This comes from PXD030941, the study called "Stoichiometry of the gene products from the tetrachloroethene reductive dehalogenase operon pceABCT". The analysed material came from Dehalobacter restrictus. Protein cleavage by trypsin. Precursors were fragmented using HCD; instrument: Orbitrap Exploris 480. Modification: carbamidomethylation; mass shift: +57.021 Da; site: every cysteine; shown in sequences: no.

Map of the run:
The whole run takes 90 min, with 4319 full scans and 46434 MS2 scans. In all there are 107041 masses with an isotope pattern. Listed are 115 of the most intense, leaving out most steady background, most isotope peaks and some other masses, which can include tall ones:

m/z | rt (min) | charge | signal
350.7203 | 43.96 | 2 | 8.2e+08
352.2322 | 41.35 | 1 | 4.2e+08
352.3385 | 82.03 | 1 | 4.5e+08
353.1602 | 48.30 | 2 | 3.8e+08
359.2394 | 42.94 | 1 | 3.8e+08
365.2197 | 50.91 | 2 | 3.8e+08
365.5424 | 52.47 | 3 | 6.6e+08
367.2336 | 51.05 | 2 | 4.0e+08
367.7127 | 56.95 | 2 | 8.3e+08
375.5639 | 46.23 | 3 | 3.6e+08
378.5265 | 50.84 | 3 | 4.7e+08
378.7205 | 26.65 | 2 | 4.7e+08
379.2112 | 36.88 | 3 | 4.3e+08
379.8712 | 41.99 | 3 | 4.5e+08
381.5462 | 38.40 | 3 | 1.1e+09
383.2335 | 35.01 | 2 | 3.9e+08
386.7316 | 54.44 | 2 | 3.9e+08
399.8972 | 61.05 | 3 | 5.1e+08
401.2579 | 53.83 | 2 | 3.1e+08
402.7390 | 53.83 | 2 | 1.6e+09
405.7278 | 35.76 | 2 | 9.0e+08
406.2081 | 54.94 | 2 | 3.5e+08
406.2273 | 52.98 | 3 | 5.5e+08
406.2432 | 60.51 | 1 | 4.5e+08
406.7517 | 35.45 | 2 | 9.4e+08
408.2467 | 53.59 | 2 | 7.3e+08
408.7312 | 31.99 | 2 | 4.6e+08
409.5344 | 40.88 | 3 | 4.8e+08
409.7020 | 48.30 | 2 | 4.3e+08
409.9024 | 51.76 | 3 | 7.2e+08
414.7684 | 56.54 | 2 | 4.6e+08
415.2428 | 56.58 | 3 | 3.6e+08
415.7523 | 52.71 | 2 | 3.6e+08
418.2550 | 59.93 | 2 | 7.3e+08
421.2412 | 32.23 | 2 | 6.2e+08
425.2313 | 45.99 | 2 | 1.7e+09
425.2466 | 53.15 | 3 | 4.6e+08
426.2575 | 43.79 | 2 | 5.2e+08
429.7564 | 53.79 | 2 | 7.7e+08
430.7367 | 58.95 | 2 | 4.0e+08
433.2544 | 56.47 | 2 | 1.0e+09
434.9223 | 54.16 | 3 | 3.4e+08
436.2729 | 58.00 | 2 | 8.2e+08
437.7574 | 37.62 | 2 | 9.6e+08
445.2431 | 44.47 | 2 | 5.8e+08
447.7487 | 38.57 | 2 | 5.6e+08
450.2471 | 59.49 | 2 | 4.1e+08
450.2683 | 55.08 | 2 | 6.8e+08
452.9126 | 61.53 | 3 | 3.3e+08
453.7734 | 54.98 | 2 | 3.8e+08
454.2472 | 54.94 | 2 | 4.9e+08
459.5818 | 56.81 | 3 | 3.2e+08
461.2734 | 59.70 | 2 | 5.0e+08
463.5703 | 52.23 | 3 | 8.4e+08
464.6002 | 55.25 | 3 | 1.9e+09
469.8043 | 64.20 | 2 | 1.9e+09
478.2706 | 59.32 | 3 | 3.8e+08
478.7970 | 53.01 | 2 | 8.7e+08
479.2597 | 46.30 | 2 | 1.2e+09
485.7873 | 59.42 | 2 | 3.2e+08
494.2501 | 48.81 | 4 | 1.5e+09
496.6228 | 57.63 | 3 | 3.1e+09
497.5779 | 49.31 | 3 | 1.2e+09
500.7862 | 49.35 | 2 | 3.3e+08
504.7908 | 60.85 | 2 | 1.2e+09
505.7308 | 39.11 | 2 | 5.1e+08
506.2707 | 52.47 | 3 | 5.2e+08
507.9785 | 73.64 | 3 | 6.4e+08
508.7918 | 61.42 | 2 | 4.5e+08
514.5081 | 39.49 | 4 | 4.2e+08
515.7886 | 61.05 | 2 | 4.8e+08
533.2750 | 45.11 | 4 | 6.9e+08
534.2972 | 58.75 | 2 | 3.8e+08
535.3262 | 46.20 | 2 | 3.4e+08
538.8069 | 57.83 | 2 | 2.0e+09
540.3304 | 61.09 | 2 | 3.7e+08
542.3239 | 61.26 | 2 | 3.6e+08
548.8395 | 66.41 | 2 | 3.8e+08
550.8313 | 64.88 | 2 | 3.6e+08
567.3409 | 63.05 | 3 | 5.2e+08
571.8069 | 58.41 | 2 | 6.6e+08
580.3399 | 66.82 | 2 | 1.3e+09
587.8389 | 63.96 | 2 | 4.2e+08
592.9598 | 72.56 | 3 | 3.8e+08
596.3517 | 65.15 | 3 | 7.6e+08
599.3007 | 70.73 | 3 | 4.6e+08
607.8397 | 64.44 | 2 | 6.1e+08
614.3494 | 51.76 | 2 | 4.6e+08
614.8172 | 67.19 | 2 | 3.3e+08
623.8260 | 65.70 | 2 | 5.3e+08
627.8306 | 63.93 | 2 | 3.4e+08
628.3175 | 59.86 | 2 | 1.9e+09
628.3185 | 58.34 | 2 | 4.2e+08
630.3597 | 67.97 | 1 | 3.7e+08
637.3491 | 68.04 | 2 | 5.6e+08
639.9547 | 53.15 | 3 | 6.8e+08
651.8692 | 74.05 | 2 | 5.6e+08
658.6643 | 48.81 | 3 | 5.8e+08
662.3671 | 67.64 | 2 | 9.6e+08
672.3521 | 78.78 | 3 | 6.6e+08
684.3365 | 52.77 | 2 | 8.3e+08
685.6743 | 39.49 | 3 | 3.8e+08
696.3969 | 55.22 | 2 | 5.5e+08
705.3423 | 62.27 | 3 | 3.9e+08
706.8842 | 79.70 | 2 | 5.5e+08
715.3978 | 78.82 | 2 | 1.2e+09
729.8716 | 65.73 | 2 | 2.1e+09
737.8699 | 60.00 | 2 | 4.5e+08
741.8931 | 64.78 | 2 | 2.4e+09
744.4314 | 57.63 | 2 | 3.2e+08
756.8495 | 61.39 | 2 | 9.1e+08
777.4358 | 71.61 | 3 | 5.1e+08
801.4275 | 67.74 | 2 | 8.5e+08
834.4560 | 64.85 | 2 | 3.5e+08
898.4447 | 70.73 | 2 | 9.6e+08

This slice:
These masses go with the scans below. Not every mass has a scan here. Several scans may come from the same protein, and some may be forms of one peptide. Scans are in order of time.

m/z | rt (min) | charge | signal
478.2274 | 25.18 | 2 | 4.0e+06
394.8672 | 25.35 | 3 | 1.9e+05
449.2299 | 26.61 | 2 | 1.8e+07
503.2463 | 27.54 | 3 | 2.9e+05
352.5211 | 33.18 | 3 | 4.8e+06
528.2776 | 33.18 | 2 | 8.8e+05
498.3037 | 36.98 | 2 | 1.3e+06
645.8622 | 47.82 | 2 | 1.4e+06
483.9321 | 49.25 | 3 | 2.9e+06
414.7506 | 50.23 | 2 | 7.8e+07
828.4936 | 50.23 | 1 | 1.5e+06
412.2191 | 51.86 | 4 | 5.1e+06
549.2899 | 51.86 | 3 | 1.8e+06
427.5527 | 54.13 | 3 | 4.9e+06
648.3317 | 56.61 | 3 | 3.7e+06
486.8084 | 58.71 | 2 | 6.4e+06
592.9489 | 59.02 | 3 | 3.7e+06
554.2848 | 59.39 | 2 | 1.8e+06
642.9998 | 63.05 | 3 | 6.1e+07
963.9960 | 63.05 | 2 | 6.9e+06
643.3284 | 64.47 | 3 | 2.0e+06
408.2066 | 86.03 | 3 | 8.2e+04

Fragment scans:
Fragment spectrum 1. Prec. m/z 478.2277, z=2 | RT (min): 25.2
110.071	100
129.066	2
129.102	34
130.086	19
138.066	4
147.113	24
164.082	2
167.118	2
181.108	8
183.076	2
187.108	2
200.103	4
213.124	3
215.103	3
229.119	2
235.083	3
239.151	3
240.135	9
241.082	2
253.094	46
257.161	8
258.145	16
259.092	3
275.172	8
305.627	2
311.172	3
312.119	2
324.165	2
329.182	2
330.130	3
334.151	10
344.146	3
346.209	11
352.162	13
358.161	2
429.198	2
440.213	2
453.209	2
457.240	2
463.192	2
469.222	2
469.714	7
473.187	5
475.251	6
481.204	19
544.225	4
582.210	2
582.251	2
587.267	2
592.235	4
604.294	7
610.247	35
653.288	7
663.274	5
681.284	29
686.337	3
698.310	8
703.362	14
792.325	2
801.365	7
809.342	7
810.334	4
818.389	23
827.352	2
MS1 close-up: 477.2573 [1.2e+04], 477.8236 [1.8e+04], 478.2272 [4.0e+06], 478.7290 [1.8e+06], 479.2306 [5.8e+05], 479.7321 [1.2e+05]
Matched peaks:
* 147.11 = y1
* 275.17 = y2
* 346.21 = y3
* 475.25 = y4
* 604.29 = y5
* 703.36 = y6
* 818.39 = y7
* 253.09 = b2
* 352.16 = b3
* 481.20 = b4
* 610.25 = b5
* 305.63 = b5(2+)
* 681.28 = b6
* 809.34 = b7
* 129.10 = y1-18
* 130.09 = y1-17
* 257.16 = y2-18
* 258.15 = y2-17
* 329.18 = y3-17
* 457.24 = y4-18
* 587.27 = y5-17
* 686.34 = y6-17
* 801.37 = y7-17
* 235.08 = b2-18
* 334.15 = b3-18
* 463.19 = b4-18
* 592.24 = b5-18
* 663.27 = b6-18
* 324.17 = a3
* 453.21 = a4
* 582.25 = a5
* 653.29 = a6
* 469.22 = parent-18(2+)
* 469.71 = parent-17(2+)
* 187.11 = internal-DV-28
* 200.10 = internal-AQ
* 215.10 = internal-DV
* 229.12 = internal-VE
* 241.08 = internal-EE-18
* 259.09 = internal-EE
* 312.12 = internal-EEA-18
* 330.13 = internal-EEA
* 344.15 = internal-DVE
* 358.16 = internal-VEE
* 429.20 = internal-VEEA
* 473.19 = internal-DVEE
* 110.07 = imm. H
Top candidate: HDVEEAQK
Assignment confidence: 0.99
From: FCD domain-containing protein (GQ588_01130, A0A857DFT6)

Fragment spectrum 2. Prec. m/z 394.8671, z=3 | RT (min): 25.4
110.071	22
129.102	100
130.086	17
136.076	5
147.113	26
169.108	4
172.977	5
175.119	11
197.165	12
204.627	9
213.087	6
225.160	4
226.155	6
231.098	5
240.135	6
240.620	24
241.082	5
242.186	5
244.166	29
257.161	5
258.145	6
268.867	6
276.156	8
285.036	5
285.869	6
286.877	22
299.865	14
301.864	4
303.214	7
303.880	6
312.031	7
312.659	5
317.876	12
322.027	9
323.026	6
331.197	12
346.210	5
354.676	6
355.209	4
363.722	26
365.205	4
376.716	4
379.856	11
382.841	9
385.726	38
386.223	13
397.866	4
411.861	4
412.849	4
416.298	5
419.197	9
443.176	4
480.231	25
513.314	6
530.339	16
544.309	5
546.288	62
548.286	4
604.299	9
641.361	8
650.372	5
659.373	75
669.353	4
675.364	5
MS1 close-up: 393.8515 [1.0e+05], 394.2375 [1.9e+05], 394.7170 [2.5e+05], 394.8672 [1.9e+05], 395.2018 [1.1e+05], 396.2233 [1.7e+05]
Relative to scan 1, this peptide measures about 227.14 Da heavier. The peaks in common include that scan's y1, y3 and y5. Shifted by that mass, divided by the ion's charge: that scan's b2 to 480.23 (b4 here), b5(2+) to 419.20 (b7(2+) here).
Matched peaks:
* 147.11 = y1
* 346.21 = y3
* 604.30 = y5
* 365.21 = b3
* 480.23 = b4
* 240.62 = b4(2+)
* 354.68 = b6(2+)
* 419.20 = b7(2+)
* 129.10 = y1-18
* 130.09 = y1-17
* 257.16 = y2-18
* 258.15 = y2-17
* 110.07 = imm. H
Top candidate: ARHDVEEAQK
Assignment confidence: 0.99
From: FCD domain-containing protein (GQ588_01130, A0A857DFT6)

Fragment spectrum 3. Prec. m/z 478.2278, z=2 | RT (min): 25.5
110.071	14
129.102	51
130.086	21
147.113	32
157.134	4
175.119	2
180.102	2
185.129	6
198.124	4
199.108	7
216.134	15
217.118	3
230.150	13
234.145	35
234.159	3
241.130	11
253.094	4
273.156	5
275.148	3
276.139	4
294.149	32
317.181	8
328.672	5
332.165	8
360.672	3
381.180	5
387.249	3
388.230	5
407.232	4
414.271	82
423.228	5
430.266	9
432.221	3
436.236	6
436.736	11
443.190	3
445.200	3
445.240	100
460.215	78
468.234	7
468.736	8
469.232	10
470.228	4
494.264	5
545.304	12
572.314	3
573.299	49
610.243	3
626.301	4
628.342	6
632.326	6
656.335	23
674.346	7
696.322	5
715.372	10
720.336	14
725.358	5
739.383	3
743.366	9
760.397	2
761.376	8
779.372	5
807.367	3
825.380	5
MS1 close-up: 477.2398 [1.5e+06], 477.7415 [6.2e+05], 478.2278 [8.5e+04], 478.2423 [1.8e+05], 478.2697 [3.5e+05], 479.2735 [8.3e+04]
Same precursor as scan 1 and at about the same time. Shared peaks include scan 1's b2, b5 and y1.
Matched peaks:
* 147.11 = y1
* 253.09 = b2
* 610.24 = b5
* 129.10 = y1-18
* 130.09 = y1-17
* 110.07 = imm. H
Top candidate: HDVEEAQK
Assignment confidence: 0.85
From: FCD domain-containing protein (GQ588_01130, A0A857DFT6)
Looks chimeric with: TRSDIM(ox)SK (2+), giving y2 234.15, y3 381.18, b4 460.22, y4 494.26, b5 573.30, y6 696.32, b6 720.34, b7 807.37

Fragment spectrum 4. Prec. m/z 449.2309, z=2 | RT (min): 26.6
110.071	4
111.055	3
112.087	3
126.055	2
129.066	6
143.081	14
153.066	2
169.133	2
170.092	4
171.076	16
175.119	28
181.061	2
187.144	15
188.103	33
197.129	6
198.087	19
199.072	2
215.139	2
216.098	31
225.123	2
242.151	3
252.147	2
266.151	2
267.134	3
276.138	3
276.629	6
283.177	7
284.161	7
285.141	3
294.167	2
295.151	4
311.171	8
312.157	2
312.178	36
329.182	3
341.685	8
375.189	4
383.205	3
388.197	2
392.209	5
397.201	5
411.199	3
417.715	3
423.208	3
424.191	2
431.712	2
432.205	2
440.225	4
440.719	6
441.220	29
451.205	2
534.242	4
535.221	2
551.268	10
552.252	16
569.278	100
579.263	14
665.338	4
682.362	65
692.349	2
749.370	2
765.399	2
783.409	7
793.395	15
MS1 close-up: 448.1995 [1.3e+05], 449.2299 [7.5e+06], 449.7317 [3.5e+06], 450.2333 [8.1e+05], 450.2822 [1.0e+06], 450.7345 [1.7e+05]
Matched peaks:
* 175.12 = y1
* 312.18 = y2
* 441.22 = y3
* 569.28 = y4
* 285.14 = y4(2+)
* 682.36 = y5
* 341.69 = y5(2+)
* 783.41 = y6
* 392.21 = y6(2+)
* 216.10 = b2
* 329.18 = b3
* 294.17 = y2-18
* 295.15 = y2-17
* 423.21 = y3-18
* 424.19 = y3-17
* 551.27 = y4-18
* 552.25 = y4-17
* 276.14 = y4-18(2+)
* 276.63 = y4-17(2+)
* 665.34 = y5-17
* 765.40 = y6-18
* 383.21 = y6-18(2+)
* 198.09 = b2-18
* 199.07 = b2-17
* 311.17 = b3-18
* 312.16 = b3-17
* 188.10 = a2
* 440.23 = parent-18(2+)
* 440.72 = parent-17(2+)
* 187.14 = internal-TI-28
* 197.13 = internal-TI-18
* 215.14 = internal-TI
* 242.15 = internal-IQ
* 110.07 = imm. H
* 112.09 = imm. R-17
Top candidate: NTIQEHR
Assignment confidence: 0.99
From: FCD domain-containing protein (GQ588_01130, A0A857DFT6)

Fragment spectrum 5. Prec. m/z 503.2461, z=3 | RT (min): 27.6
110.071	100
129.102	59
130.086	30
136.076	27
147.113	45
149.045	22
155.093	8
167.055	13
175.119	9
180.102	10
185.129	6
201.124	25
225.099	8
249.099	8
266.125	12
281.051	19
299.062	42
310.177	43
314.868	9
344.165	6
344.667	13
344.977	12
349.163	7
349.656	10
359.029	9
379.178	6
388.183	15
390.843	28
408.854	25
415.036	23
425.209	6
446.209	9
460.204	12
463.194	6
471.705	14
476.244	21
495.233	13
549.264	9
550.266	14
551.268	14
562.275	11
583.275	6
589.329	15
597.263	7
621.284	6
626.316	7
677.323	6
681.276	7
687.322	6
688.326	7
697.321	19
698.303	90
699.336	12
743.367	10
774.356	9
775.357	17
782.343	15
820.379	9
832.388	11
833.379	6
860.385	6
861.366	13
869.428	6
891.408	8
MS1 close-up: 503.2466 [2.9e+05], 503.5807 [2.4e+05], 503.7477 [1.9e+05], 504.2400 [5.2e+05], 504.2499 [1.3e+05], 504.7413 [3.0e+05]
Matched peaks:
* 147.11 = y1
* 476.24 = y5
* 589.33 = y6
* 266.13 = b2
* 597.26 = b5
* 782.34 = b7
* 460.20 = b8(2+)
* 129.10 = y1-18
* 130.09 = y1-17
* 562.28 = y11-18(2+)
* 677.32 = y13-17(2+)
* 249.10 = b2-17
* 349.16 = b3-18
* 110.07 = imm. H
Top candidate: HQTTEANHLSGGQK
Assignment confidence: 0.90
From: ATP-binding cassette domain-containing protein (GQ588_09165, A0A857DHH1)
Looks chimeric with: RHMGTNYK (2+), giving y2 310.18, b3 425.21, b5 583.28, b6 697.32, b7 860.39

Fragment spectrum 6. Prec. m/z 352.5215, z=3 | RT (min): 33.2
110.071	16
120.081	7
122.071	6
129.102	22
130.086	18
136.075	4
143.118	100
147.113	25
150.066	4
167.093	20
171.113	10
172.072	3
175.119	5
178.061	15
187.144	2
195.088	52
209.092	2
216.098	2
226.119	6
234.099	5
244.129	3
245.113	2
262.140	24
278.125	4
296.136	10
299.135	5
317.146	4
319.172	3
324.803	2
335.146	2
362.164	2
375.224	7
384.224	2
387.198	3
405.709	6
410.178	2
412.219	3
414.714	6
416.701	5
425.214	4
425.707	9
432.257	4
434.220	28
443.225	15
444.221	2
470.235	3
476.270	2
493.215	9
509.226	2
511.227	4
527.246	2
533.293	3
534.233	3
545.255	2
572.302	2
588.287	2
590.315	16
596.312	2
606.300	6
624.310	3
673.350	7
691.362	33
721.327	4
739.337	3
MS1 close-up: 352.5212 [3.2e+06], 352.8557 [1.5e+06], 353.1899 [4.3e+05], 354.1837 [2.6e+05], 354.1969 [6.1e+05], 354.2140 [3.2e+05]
Matched peaks:
* 147.11 = y1
* 262.14 = y2
* 375.22 = y3
* 476.27 = y4
* 533.29 = y5
* 590.32 = y6
* 691.36 = y7
* 414.71 = y8(2+)
* 443.23 = y9(2+)
* 171.11 = b2
* 129.10 = y1-18
* 130.09 = y1-17
* 244.13 = y2-18
* 245.11 = y2-17
* 572.30 = y6-18
* 673.35 = y7-18
* 405.71 = y8-18(2+)
* 434.22 = y9-18(2+)
* 143.12 = a2
* 167.09 = internal-GH-28
* 195.09 = internal-GH
* 216.10 = internal-TGG
* 278.13 = internal-GHT-18
* 296.14 = internal-GHT
* 317.15 = internal-TGGT
* 110.07 = imm. H
Top candidate: GLGHTGGTIDK
Assignment confidence: 0.75
Close rivals: GLGHTGGTLDK, probability 0.20

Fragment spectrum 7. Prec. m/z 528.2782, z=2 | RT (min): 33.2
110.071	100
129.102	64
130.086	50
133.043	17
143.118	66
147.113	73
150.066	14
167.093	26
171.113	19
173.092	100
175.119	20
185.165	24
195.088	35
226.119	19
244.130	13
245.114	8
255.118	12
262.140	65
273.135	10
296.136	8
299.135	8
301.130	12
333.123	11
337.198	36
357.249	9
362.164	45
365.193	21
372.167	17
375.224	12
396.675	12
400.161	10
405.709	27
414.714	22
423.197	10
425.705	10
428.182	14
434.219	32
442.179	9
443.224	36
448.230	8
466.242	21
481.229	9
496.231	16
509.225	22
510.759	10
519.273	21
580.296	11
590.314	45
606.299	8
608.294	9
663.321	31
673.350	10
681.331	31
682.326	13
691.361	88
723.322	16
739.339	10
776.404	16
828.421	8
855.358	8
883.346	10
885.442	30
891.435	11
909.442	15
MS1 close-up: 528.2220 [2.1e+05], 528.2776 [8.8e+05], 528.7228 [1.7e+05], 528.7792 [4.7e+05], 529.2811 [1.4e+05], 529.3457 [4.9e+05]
Matched peaks:
* 147.11 = y1
* 262.14 = y2
* 375.22 = y3
* 590.31 = y6
* 691.36 = y7
* 828.42 = y8
* 414.71 = y8(2+)
* 885.44 = y9
* 443.22 = y9(2+)
* 171.11 = b2
* 365.19 = b4
* 466.24 = b5
* 681.33 = b8
* 909.44 = b10
* 129.10 = y1-18
* 130.09 = y1-17
* 244.13 = y2-18
* 245.11 = y2-17
* 673.35 = y7-18
* 405.71 = y8-18(2+)
* 434.22 = y9-18(2+)
* 448.23 = b5-18
* 663.32 = b8-18
* 776.40 = b9-18
* 891.44 = b10-18
* 143.12 = a2
* 337.20 = a4
* 519.27 = parent-18(2+)
* 167.09 = internal-GH-28
* 195.09 = internal-GH
* 296.14 = internal-GHT
* 110.07 = imm. H
Top candidate: GLGHTGGTIDK
Assignment confidence: 0.75
Close rivals: GLGHTGGTLDK, probability 0.20

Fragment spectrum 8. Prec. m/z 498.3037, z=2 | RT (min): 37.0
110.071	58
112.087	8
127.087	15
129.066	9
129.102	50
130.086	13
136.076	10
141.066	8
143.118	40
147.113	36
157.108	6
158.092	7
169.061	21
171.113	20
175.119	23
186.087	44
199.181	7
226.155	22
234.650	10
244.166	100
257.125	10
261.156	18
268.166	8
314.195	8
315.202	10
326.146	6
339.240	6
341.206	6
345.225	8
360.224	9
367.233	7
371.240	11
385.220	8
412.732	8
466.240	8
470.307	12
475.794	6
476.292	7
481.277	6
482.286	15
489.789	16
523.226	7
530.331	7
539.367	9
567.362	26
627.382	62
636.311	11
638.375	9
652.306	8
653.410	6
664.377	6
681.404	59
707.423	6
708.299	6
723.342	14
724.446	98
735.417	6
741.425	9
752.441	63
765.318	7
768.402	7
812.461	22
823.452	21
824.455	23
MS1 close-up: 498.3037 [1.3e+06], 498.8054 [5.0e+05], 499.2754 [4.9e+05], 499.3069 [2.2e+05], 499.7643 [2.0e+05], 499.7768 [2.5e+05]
Matched peaks:
* 147.11 = y1
* 244.17 = y2
* 315.20 = y3
* 371.24 = b3
* 234.65 = b4(2+)
* 567.36 = b5
* 681.40 = b6
* 341.21 = b6(2+)
* 752.44 = b7
* 129.10 = y1-18
* 130.09 = y1-17
* 226.16 = y2-18
* 664.38 = b6-17
* 735.42 = b7-17
* 539.37 = a5
* 653.41 = a6
* 724.45 = a7
* 489.79 = parent-17(2+)
* 112.09 = imm. R-17
Top candidate: RITPVNAPK
Assignment confidence: 0.99
From: ATP-binding cassette domain-containing protein (GQ588_09165, A0A857DHH1)
Looks chimeric with: GQANPGLVNK (2+), giving b2 186.09, b3 257.13, y2 261.16, y3 360.22, y5 530.33, y6 627.38, y7 741.43, y8 812.46

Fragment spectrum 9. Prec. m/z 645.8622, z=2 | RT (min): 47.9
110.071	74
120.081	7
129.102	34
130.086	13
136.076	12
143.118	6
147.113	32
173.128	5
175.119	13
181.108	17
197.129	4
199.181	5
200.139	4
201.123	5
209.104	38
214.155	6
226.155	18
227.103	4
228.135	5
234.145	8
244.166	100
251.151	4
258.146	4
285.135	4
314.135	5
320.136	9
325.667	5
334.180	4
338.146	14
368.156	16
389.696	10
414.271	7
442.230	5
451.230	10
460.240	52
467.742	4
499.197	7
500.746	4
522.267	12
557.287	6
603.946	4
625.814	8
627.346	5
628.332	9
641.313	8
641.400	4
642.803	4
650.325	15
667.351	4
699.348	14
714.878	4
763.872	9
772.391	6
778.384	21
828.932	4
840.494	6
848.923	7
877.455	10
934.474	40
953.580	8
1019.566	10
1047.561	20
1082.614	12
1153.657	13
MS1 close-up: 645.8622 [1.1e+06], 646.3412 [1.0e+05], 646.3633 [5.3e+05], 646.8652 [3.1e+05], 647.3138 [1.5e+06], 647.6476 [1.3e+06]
Matched peaks:
* 147.11 = y1
* 244.17 = y2
* 414.27 = y4
* 641.40 = y6
* 840.49 = y8
* 953.58 = y9
* 1082.61 = y10
* 1153.66 = y11
* 209.10 = b2
* 338.15 = b3
* 451.23 = b4
* 522.27 = b5
* 650.33 = b6
* 325.67 = b6(2+)
* 778.38 = b7
* 389.70 = b7(2+)
* 877.46 = b8
* 934.47 = b9
* 467.74 = b9(2+)
* 1047.56 = b10
* 129.10 = y1-18
* 130.09 = y1-17
* 226.16 = y2-18
* 320.14 = b3-18
* 181.11 = a2
* 1019.57 = a10
* 200.14 = internal-QV-28
* 228.14 = internal-QV
* 442.23 = internal-ELAQ
* 110.07 = imm. H
Top candidate: HAELAQQVGIPK
Assignment confidence: 0.99
From: Ribonuclease J (rnj, A0A857DLL4)

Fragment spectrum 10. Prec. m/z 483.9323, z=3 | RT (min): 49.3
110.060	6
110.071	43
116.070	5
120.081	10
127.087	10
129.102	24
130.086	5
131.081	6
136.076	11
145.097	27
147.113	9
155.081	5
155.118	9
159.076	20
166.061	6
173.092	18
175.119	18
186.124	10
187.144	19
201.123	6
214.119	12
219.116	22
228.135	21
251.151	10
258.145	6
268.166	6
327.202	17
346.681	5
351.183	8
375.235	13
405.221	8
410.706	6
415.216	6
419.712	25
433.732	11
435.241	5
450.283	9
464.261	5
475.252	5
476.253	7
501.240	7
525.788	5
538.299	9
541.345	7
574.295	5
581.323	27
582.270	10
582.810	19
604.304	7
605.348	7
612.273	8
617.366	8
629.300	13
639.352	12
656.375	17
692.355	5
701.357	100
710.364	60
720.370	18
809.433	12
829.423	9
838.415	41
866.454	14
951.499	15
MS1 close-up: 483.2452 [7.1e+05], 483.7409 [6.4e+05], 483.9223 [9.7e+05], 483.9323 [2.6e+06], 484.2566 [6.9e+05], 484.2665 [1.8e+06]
Matched peaks:
* 175.12 = y1
* 375.24 = y3
* 604.30 = y5
* 701.36 = y6
* 351.18 = y6(2+)
* 838.42 = y7
* 419.71 = y7(2+)
* 951.50 = y8
* 476.25 = y8(2+)
* 525.79 = y9(2+)
* 582.81 = y10(2+)
* 639.35 = y11(2+)
* 173.09 = b2
* 410.71 = y7-18(2+)
* 574.30 = y10-17(2+)
* 155.08 = b2-18
* 268.17 = b3-18
* 145.10 = a2
* 186.12 = internal-NV-28
* 201.12 = internal-TV
* 214.12 = internal-NV
* 228.14 = internal-LN
* 251.15 = internal-IH
* 327.20 = internal-LNV
* 464.26 = internal-NVIH
* 110.07 = imm. H
Top candidate: ATLNVIHPNDTVR
Assignment confidence: 0.99
From: Ribonuclease J (rnj, A0A857DLL4)

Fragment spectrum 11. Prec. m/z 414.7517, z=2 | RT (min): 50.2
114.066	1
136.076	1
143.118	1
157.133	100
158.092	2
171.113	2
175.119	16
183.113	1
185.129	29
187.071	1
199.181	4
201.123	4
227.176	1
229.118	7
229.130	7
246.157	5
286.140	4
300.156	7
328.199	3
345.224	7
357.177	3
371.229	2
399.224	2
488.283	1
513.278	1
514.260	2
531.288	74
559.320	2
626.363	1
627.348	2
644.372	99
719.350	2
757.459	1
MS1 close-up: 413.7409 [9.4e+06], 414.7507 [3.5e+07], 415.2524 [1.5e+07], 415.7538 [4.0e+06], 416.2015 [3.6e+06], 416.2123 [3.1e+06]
Matched peaks:
* 175.12 = y1
* 246.16 = y2
* 345.22 = y3
* 531.29 = y5
* 644.37 = y6
* 757.46 = y7
* 185.13 = b2
* 158.09 = y1-17
* 229.13 = y2-17
* 328.20 = y3-17
* 513.28 = y5-18
* 514.26 = y5-17
* 626.36 = y6-18
* 627.35 = y6-17
* 157.13 = a2
* 143.12 = internal-AV-28
* 171.11 = internal-AV
* 187.07 = internal-DA
* 199.18 = internal-II-28
* 201.12 = internal-ID-28
* 227.18 = internal-II
* 229.12 = internal-ID
* 286.14 = internal-DAV
* 300.16 = internal-IDA
* 357.18 = internal-DAVA
* 399.22 = internal-IDAV
Top candidate: AIIDAVAR
Assignment confidence: 0.99
From: FCD domain-containing protein (GQ588_01130, A0A857DFT6)

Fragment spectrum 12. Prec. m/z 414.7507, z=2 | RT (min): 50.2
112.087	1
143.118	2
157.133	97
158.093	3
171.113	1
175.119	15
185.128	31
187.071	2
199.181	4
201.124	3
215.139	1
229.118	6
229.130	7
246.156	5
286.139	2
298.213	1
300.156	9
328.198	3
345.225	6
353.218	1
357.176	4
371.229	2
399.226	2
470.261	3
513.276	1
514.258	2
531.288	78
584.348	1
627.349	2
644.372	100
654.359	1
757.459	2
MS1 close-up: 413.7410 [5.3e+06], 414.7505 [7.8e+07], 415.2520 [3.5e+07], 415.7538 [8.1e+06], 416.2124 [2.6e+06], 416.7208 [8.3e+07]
Same precursor as scan 11 and at about the same time. Recurring here: scan 11's b2, y1, y2, y3, y5, y6 and y7.
Matched peaks:
* 175.12 = y1
* 246.16 = y2
* 345.23 = y3
* 531.29 = y5
* 644.37 = y6
* 757.46 = y7
* 185.13 = b2
* 298.21 = b3
* 158.09 = y1-17
* 229.13 = y2-17
* 328.20 = y3-17
* 513.28 = y5-18
* 514.26 = y5-17
* 627.35 = y6-17
* 157.13 = a2
* 143.12 = internal-AV-28
* 171.11 = internal-AV
* 187.07 = internal-DA
* 201.12 = internal-ID-28
* 229.12 = internal-ID
* 286.14 = internal-DAV
* 300.16 = internal-IDA
* 357.18 = internal-DAVA
* 399.23 = internal-IDAV
* 112.09 = imm. R-17
Top candidate: AIIDAVAR
Assignment confidence: 0.99
From: FCD domain-containing protein (GQ588_01130, A0A857DFT6)

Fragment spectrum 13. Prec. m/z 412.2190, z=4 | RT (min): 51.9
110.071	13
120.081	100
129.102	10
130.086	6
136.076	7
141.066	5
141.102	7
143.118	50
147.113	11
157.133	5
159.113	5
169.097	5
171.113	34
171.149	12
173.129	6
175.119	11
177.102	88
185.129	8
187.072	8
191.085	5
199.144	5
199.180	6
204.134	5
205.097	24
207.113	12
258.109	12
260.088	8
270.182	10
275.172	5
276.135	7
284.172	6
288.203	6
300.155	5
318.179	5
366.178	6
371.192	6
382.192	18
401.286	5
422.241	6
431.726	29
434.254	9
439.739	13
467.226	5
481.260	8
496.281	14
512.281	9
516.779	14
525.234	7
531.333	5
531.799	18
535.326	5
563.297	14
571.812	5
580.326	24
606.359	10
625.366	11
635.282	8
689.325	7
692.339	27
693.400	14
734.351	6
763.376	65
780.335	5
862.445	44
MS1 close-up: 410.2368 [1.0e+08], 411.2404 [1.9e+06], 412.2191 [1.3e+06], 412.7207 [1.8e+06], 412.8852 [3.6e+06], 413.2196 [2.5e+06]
Matched peaks:
* 147.11 = y1
* 284.17 = y2
* 512.28 = y4
* 625.37 = y5
* 366.18 = b3
* 467.23 = b4
* 129.10 = y1-18
* 130.09 = y1-17
* 439.74 = y8-18(2+)
* 110.07 = imm. H
Top candidate: LDHTPVSGDVLDIHK
Assignment confidence: 0.90
From: Ribonuclease J (rnj, A0A857DLL4)
Looks chimeric with: GFAVVAEEMRK (3+), giving b2 205.10, b3 276.14, y3 434.25, y4 563.30, y5 692.34, y6 763.38, y7 862.45

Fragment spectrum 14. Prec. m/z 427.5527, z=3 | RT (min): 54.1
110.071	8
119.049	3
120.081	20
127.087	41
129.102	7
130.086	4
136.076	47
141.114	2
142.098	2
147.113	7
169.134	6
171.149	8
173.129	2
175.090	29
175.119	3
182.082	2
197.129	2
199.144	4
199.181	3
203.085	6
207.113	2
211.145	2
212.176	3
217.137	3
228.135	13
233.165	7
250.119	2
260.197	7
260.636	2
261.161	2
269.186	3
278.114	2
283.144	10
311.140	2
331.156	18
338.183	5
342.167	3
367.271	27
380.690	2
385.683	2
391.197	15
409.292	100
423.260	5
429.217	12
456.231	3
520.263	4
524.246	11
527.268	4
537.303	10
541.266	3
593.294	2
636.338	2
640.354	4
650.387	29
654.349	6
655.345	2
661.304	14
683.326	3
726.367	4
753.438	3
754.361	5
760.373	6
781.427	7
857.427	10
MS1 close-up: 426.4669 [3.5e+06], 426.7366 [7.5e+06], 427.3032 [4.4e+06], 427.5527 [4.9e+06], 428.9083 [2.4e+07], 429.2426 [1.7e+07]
Matched peaks:
* 175.12 = y1
* 338.18 = y2
* 524.25 = y4
* 661.30 = y5
* 331.16 = y5(2+)
* 760.37 = y6
* 380.69 = y6(2+)
* 857.43 = y7
* 429.22 = y7(2+)
* 311.14 = b2
* 283.14 = a2
* 110.07 = imm. H
* 120.08 = imm. F
* 136.08 = imm. Y
Top candidate: YFIPVHGEYR
Assignment confidence: 0.60
Close rivals: YFLPVHGEYR, probability 0.40
From: Ribonuclease J (rnj, A0A857DLL4)

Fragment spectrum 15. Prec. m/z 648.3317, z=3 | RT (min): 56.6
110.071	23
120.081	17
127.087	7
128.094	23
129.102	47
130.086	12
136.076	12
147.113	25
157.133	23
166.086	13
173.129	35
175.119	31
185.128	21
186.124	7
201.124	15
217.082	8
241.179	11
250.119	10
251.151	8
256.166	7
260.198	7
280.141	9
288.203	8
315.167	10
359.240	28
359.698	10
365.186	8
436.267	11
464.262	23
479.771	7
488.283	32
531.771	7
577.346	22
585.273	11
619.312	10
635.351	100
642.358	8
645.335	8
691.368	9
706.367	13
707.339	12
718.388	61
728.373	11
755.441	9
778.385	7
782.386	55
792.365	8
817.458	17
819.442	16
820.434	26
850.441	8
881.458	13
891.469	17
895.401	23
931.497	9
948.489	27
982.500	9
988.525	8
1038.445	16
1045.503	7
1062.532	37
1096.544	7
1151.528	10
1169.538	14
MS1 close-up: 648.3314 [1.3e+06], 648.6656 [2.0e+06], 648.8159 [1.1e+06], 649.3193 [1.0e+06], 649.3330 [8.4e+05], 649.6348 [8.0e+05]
Matched peaks:
* 175.12 = y1
* 288.20 = y2
* 359.24 = y3
* 488.28 = y4
* 635.35 = y5
* 782.39 = y6
* 881.46 = y7
* 185.13 = b2
* 256.17 = b3
* 464.26 = b5
* 577.35 = b6
* 820.43 = b8
* 891.47 = b9
* 948.49 = b10
* 1062.53 = b11
* 531.77 = b11(2+)
* 718.39 = y6-64
* 817.46 = y7-64
* 931.50 = y8-64
* 988.53 = y9-64
* 1045.50 = b11-17
* 157.13 = a2
* 436.27 = a5
* 251.15 = internal-HI
* 280.14 = internal-AAH
* 110.07 = imm. H
* 120.08 = imm. F
Top candidate: LAAAHIENAGNVM(ox)FEALR
Assignment confidence: 0.99
From: FCD domain-containing protein (GQ588_01130, A0A857DFT6)

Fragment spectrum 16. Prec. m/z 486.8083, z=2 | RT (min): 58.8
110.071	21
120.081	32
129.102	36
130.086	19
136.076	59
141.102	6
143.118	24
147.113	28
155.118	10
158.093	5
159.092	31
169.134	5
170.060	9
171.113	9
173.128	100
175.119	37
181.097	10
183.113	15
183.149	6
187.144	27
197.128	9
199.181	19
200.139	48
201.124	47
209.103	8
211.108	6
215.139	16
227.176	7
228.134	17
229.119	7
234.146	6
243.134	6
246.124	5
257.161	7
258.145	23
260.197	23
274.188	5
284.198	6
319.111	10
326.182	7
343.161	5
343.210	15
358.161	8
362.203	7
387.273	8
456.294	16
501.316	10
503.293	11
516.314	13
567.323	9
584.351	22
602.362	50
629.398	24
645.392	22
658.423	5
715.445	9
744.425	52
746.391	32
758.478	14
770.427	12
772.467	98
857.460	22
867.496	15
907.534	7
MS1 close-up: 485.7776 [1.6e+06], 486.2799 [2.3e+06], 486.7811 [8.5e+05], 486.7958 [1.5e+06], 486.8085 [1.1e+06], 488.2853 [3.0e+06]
Matched peaks:
* 147.11 = y1
* 234.15 = y2
* 362.20 = y3
* 645.39 = y6
* 758.48 = y7
* 215.14 = b2
* 129.10 = y1-18
* 130.09 = y1-17
* 197.13 = b2-18
* 187.14 = a2
Top candidate: LTLGLIQSK
Assignment confidence: 0.55
Close rivals: LTIGLIQSK, probability 0.35
From: Ribonuclease J (rnj, A0A857DLL4)

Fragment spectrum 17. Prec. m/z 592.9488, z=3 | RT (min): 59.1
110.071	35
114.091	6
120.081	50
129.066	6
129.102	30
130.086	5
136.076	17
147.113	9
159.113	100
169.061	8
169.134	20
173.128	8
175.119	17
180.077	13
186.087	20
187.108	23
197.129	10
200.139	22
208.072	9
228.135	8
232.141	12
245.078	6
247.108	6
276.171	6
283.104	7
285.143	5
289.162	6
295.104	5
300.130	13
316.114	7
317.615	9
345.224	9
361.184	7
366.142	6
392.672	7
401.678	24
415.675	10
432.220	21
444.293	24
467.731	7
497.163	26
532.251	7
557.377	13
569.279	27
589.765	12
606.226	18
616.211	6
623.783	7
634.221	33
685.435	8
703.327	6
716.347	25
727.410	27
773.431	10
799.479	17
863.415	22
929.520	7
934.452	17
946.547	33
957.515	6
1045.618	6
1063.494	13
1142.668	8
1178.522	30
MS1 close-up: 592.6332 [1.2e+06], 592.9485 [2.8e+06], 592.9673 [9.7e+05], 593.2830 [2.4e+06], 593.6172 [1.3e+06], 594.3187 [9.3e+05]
Matched peaks:
* 175.12 = y1
* 232.14 = y2
* 361.18 = y3
* 432.22 = y4
* 569.28 = y5
* 285.14 = y5(2+)
* 716.35 = y6
* 863.42 = y7
* 934.45 = y8
* 467.73 = y8(2+)
* 1063.49 = y9
* 532.25 = y9(2+)
* 1178.52 = y10
* 589.77 = y10(2+)
* 703.33 = y12(2+)
* 187.11 = b2
* 159.11 = a2
* 186.09 = internal-GQ
* 200.14 = internal-NI-28
* 228.14 = internal-NI
* 245.08 = internal-DE
* 300.13 = internal-GQN
* 316.11 = internal-DEA
* 110.07 = imm. H
* 120.08 = imm. F
Top candidate: SVGQNIDEAFFHAEGR
Assignment confidence: 0.99
From: Ribonuclease J (rnj, A0A857DLL4)

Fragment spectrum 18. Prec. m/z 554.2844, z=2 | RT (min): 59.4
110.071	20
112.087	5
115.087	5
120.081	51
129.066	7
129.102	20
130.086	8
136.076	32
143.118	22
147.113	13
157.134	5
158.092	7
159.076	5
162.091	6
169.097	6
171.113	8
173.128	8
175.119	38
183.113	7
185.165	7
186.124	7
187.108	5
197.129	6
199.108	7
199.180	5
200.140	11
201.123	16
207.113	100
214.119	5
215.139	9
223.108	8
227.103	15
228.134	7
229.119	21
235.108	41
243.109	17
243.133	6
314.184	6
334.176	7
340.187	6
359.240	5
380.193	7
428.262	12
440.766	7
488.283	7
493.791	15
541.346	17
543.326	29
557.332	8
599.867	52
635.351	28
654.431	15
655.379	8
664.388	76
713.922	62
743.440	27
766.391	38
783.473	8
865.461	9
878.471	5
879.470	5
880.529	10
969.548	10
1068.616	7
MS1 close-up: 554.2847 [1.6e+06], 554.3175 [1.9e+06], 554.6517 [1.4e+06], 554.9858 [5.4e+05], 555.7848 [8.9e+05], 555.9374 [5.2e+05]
Against scan 15, the neutral mass is about 835.42 Da lighter. Recurring here: that scan's y1, y3, y4 and y5.
Matched peaks:
* 175.12 = y1
* 359.24 = y3
* 488.28 = y4
* 635.35 = y5
* 766.39 = y6
* 865.46 = y7
* 129.07 = b2
* 243.11 = b3
* 158.09 = y1-17
* 112.09 = imm. R-17
* 120.08 = imm. F
Top candidate: AGNVMFEALR
Assignment confidence: 0.99
From: FCD domain-containing protein (GQ588_01130, A0A857DFT6)

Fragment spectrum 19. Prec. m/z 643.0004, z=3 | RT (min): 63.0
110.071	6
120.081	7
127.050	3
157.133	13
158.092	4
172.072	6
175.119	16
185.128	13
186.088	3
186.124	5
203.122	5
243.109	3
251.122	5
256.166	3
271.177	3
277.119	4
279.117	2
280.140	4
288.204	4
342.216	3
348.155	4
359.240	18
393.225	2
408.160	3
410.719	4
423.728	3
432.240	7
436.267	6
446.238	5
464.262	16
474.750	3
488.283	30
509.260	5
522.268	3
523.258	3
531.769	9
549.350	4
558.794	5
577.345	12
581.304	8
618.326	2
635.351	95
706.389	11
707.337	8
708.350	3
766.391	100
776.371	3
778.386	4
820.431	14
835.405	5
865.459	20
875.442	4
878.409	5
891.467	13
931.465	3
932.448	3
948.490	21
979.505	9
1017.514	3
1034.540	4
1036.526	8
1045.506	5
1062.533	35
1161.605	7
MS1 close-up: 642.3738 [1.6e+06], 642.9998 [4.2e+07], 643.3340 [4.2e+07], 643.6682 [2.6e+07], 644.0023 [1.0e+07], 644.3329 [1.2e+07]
Against scan 15, the neutral mass is about 15.99 Da lighter. Shared peaks include scan 15's b10, b11, b11(2+), y1, y2, y3, y4 and y5. Moved by the same mass: that scan's y6 to 766.39, y7 to 865.46.
Matched peaks:
* 175.12 = y1
* 288.20 = y2
* 359.24 = y3
* 488.28 = y4
* 635.35 = y5
* 766.39 = y6
* 865.46 = y7
* 979.51 = y8
* 1036.53 = y9
* 185.13 = b2
* 256.17 = b3
* 464.26 = b5
* 577.35 = b6
* 706.39 = b7
* 820.43 = b8
* 410.72 = b8(2+)
* 891.47 = b9
* 446.24 = b9(2+)
* 948.49 = b10
* 474.75 = b10(2+)
* 1062.53 = b11
* 531.77 = b11(2+)
* 1161.61 = b12
* 581.30 = b12(2+)
* 158.09 = y1-17
* 271.18 = y2-17
* 342.22 = y3-17
* 618.33 = y5-17
* 931.47 = b10-17
* 1045.51 = b11-17
* 523.26 = b11-17(2+)
* 776.37 = b15-17(2+)
* 157.13 = a2
* 436.27 = a5
* 549.35 = a6
* 1034.54 = a11
* 172.07 = internal-GN
* 186.09 = internal-NA
* 243.11 = internal-NAG
* 251.12 = internal-MF-28
* 277.12 = internal-FE
* 279.12 = internal-MF
* 280.14 = internal-AAH
* 348.16 = internal-FEA
* 393.23 = internal-AAHI
* 408.16 = internal-MFE
* 110.07 = imm. H
* 120.08 = imm. F
Top candidate: LAAAHIENAGNVMFEALR
Assignment confidence: 0.99
From: FCD domain-containing protein (GQ588_01130, A0A857DFT6)

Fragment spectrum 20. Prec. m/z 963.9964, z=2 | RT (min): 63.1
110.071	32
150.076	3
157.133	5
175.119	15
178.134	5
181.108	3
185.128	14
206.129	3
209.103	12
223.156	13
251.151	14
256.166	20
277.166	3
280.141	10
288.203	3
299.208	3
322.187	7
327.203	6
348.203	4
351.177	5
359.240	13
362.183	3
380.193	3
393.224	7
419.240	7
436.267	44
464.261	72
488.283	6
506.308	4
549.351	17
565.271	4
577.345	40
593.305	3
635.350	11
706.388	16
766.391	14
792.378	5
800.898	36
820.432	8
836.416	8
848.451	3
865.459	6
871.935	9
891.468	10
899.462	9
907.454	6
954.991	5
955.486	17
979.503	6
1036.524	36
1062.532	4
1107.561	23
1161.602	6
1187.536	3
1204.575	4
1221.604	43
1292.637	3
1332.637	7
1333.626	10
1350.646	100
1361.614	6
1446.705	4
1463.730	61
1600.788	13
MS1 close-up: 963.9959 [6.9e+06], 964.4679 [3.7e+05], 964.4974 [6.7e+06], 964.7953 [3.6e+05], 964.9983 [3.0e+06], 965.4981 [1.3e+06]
Same neutral mass as scan 19, in a different charge state and at about the same time. The peaks in common include that scan's y2, y3, y4, y5, y6, y7, y8 and y9.
Matched peaks:
* 175.12 = y1
* 288.20 = y2
* 359.24 = y3
* 488.28 = y4
* 635.35 = y5
* 766.39 = y6
* 865.46 = y7
* 979.50 = y8
* 1036.52 = y9
* 1107.56 = y10
* 1221.60 = y11
* 1350.65 = y12
* 1463.73 = y13
* 1600.79 = y14
* 800.90 = y14(2+)
* 836.42 = y15(2+)
* 871.94 = y16(2+)
* 907.45 = y17(2+)
* 185.13 = b2
* 256.17 = b3
* 327.20 = b4
* 464.26 = b5
* 577.35 = b6
* 706.39 = b7
* 820.43 = b8
* 891.47 = b9
* 1062.53 = b11
* 1161.60 = b12
* 1292.64 = b13
* 1204.58 = y11-17
* 1332.64 = y12-18
* 1333.63 = y12-17
* 1446.71 = y13-17
* 792.38 = y14-17(2+)
* 157.13 = a2
* 299.21 = a4
* 436.27 = a5
* 549.35 = a6
* 954.99 = parent-18(2+)
* 955.49 = parent-17(2+)
* 181.11 = internal-AH-28
* 209.10 = internal-AH
* 223.16 = internal-HI-28
* 251.15 = internal-HI
* 280.14 = internal-AAH
* 322.19 = internal-AHI
* 351.18 = internal-AAAH
* 362.18 = internal-HIE-18
* 380.19 = internal-HIE
* 393.22 = internal-AAHI
* 110.07 = imm. H
Top candidate: LAAAHIENAGNVMFEALR
Assignment confidence: 0.99
From: FCD domain-containing protein (GQ588_01130, A0A857DFT6)

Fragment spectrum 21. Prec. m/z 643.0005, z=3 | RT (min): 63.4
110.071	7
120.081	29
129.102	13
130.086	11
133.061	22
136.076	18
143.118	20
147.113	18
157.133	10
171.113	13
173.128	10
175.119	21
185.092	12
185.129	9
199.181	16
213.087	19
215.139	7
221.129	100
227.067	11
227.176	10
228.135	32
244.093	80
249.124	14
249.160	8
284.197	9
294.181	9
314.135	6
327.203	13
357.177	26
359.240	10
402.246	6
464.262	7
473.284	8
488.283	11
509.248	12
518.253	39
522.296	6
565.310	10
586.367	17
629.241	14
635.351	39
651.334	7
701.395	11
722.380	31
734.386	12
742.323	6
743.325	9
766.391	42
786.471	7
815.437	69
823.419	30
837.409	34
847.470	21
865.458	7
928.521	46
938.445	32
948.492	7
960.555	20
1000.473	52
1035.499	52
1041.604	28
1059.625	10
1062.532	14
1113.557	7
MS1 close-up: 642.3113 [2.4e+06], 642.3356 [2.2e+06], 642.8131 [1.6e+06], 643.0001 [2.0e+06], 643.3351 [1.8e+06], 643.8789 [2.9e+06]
Same precursor as scan 19 and at about the same time. The peaks in common include scan 19's b10, b11, y1, y3, y4, y5, y6 and y7.
Matched peaks:
* 175.12 = y1
* 359.24 = y3
* 488.28 = y4
* 635.35 = y5
* 766.39 = y6
* 865.46 = y7
* 185.13 = b2
* 327.20 = b4
* 464.26 = b5
* 948.49 = b10
* 1062.53 = b11
* 157.13 = a2
* 110.07 = imm. H
* 120.08 = imm. F
Top candidate: LAAAHIENAGNVMFEALR
Assignment confidence: 0.99
From: FCD domain-containing protein (GQ588_01130, A0A857DFT6)
Looks chimeric with: TFPDTAEDLFK (2+), giving y1 147.11, b2 249.12, y2 294.18, y4 522.30, y5 651.33, y7 823.42, y8 938.45, y9 1035.50

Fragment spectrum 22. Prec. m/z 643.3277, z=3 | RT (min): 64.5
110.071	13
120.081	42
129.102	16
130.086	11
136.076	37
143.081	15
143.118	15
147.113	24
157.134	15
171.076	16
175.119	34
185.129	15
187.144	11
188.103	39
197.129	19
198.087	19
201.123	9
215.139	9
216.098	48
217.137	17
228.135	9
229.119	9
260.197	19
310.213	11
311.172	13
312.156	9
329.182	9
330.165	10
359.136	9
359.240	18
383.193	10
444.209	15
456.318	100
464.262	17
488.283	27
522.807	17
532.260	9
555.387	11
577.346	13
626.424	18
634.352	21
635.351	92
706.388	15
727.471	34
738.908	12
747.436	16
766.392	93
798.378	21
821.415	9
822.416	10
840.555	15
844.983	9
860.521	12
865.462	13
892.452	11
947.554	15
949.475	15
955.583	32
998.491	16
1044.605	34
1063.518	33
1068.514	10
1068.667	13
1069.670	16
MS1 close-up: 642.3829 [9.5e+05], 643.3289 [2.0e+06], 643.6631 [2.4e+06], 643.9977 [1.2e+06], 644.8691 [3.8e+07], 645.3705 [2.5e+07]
Compared with scan 21, this peptide measures about 0.98 Da heavier. The peaks in common include that scan's b2, b5, y1, y3, y4, y5, y6 and y7. Moved by the same mass: scan 21's b10 to 949.48, b11 to 1063.52.
Matched peaks:
* 175.12 = y1
* 359.24 = y3
* 488.28 = y4
* 635.35 = y5
* 766.39 = y6
* 865.46 = y7
* 185.13 = b2
* 464.26 = b5
* 577.35 = b6
* 706.39 = b7
* 821.42 = b8
* 892.45 = b9
* 949.48 = b10
* 1063.52 = b11
* 532.26 = b11(2+)
* 157.13 = a2
* 110.07 = imm. H
* 120.08 = imm. F
* 822.42 = b8 iso1
Top candidate: LAAAHIEN(deam)AGNVMFEALR
Assignment confidence: 0.99
From: FCD domain-containing protein (GQ588_01130, A0A857DFT6)

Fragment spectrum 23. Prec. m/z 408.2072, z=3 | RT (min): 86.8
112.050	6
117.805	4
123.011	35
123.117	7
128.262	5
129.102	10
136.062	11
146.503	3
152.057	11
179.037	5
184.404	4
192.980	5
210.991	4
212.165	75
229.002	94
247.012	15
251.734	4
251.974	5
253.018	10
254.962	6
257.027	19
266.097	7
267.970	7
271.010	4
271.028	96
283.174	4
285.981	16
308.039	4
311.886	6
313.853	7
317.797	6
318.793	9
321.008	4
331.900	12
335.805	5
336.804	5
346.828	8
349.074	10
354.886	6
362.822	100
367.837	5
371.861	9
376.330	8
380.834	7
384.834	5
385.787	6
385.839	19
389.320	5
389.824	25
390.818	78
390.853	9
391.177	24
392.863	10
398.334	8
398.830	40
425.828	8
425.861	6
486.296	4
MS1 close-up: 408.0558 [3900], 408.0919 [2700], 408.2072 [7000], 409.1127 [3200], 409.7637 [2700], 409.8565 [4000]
Matched peaks: nothing assigned
Top candidate: unknown

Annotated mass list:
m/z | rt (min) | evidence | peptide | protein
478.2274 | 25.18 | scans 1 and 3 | HDVEEAQK | FCD domain-containing protein (A0A857DFT6)
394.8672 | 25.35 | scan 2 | ARHDVEEAQK | FCD domain-containing protein (A0A857DFT6)
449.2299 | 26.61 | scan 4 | NTIQEHR | FCD domain-containing protein (A0A857DFT6)
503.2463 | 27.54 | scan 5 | HQTTEANHLSGGQK | ATP-binding cassette domain-containing protein (A0A857DHH1)
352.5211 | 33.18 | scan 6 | GLGHTGGTIDK (I or L uncertain) | -
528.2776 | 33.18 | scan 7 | GLGHTGGTIDK (I or L uncertain) | -
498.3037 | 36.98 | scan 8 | RITPVNAPK | ATP-binding cassette domain-containing protein (A0A857DHH1)
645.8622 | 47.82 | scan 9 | HAELAQQVGIPK | rnj
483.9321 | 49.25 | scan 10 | ATLNVIHPNDTVR | rnj
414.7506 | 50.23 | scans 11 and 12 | AIIDAVAR | FCD domain-containing protein (A0A857DFT6)
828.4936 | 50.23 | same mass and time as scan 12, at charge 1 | AIIDAVAR | FCD domain-containing protein (A0A857DFT6)
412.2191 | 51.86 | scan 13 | LDHTPVSGDVLDIHK | rnj
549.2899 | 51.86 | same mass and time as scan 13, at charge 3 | LDHTPVSGDVLDIHK | rnj
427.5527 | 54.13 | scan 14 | YFIPVHGEYR (I or L uncertain) | rnj
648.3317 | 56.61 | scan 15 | LAAAHIENAGNVM(ox)FEALR | FCD domain-containing protein (A0A857DFT6)
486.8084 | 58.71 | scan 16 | LTLGLIQSK (I or L uncertain) | rnj
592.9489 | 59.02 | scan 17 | SVGQNIDEAFFHAEGR | rnj
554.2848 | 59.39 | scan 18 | AGNVMFEALR | FCD domain-containing protein (A0A857DFT6)
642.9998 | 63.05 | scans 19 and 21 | LAAAHIENAGNVMFEALR | FCD domain-containing protein (A0A857DFT6)
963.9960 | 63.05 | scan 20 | LAAAHIENAGNVMFEALR | FCD domain-containing protein (A0A857DFT6)
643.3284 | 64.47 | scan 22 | LAAAHIEN(deam)AGNVMFEALR | FCD domain-containing protein (A0A857DFT6)
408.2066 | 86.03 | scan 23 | not assigned | -

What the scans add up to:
- Scans 1, 2, 3, 4, 11, 12, 15, 18, 19, 20, 21 and 22: 6 peptides of FCD domain-containing protein (GQ588_01130, A0A857DFT6). These scans cover residues 179-219 of its 228 residues.
- Scans 5 and 8: 2 peptides of ATP-binding cassette domain-containing protein (GQ588_09165, A0A857DHH1). These scans cover residues 150-163 and 292-300 of its 624 residues.
- Scans 9, 10, 13, 14, 16 and 17: 6 peptides of Ribonuclease J (rnj, A0A857DLL4). These scans cover residues 97-105, 114-126, 164-178, 208-223, 383-392 and 397-408 of its 599 residues.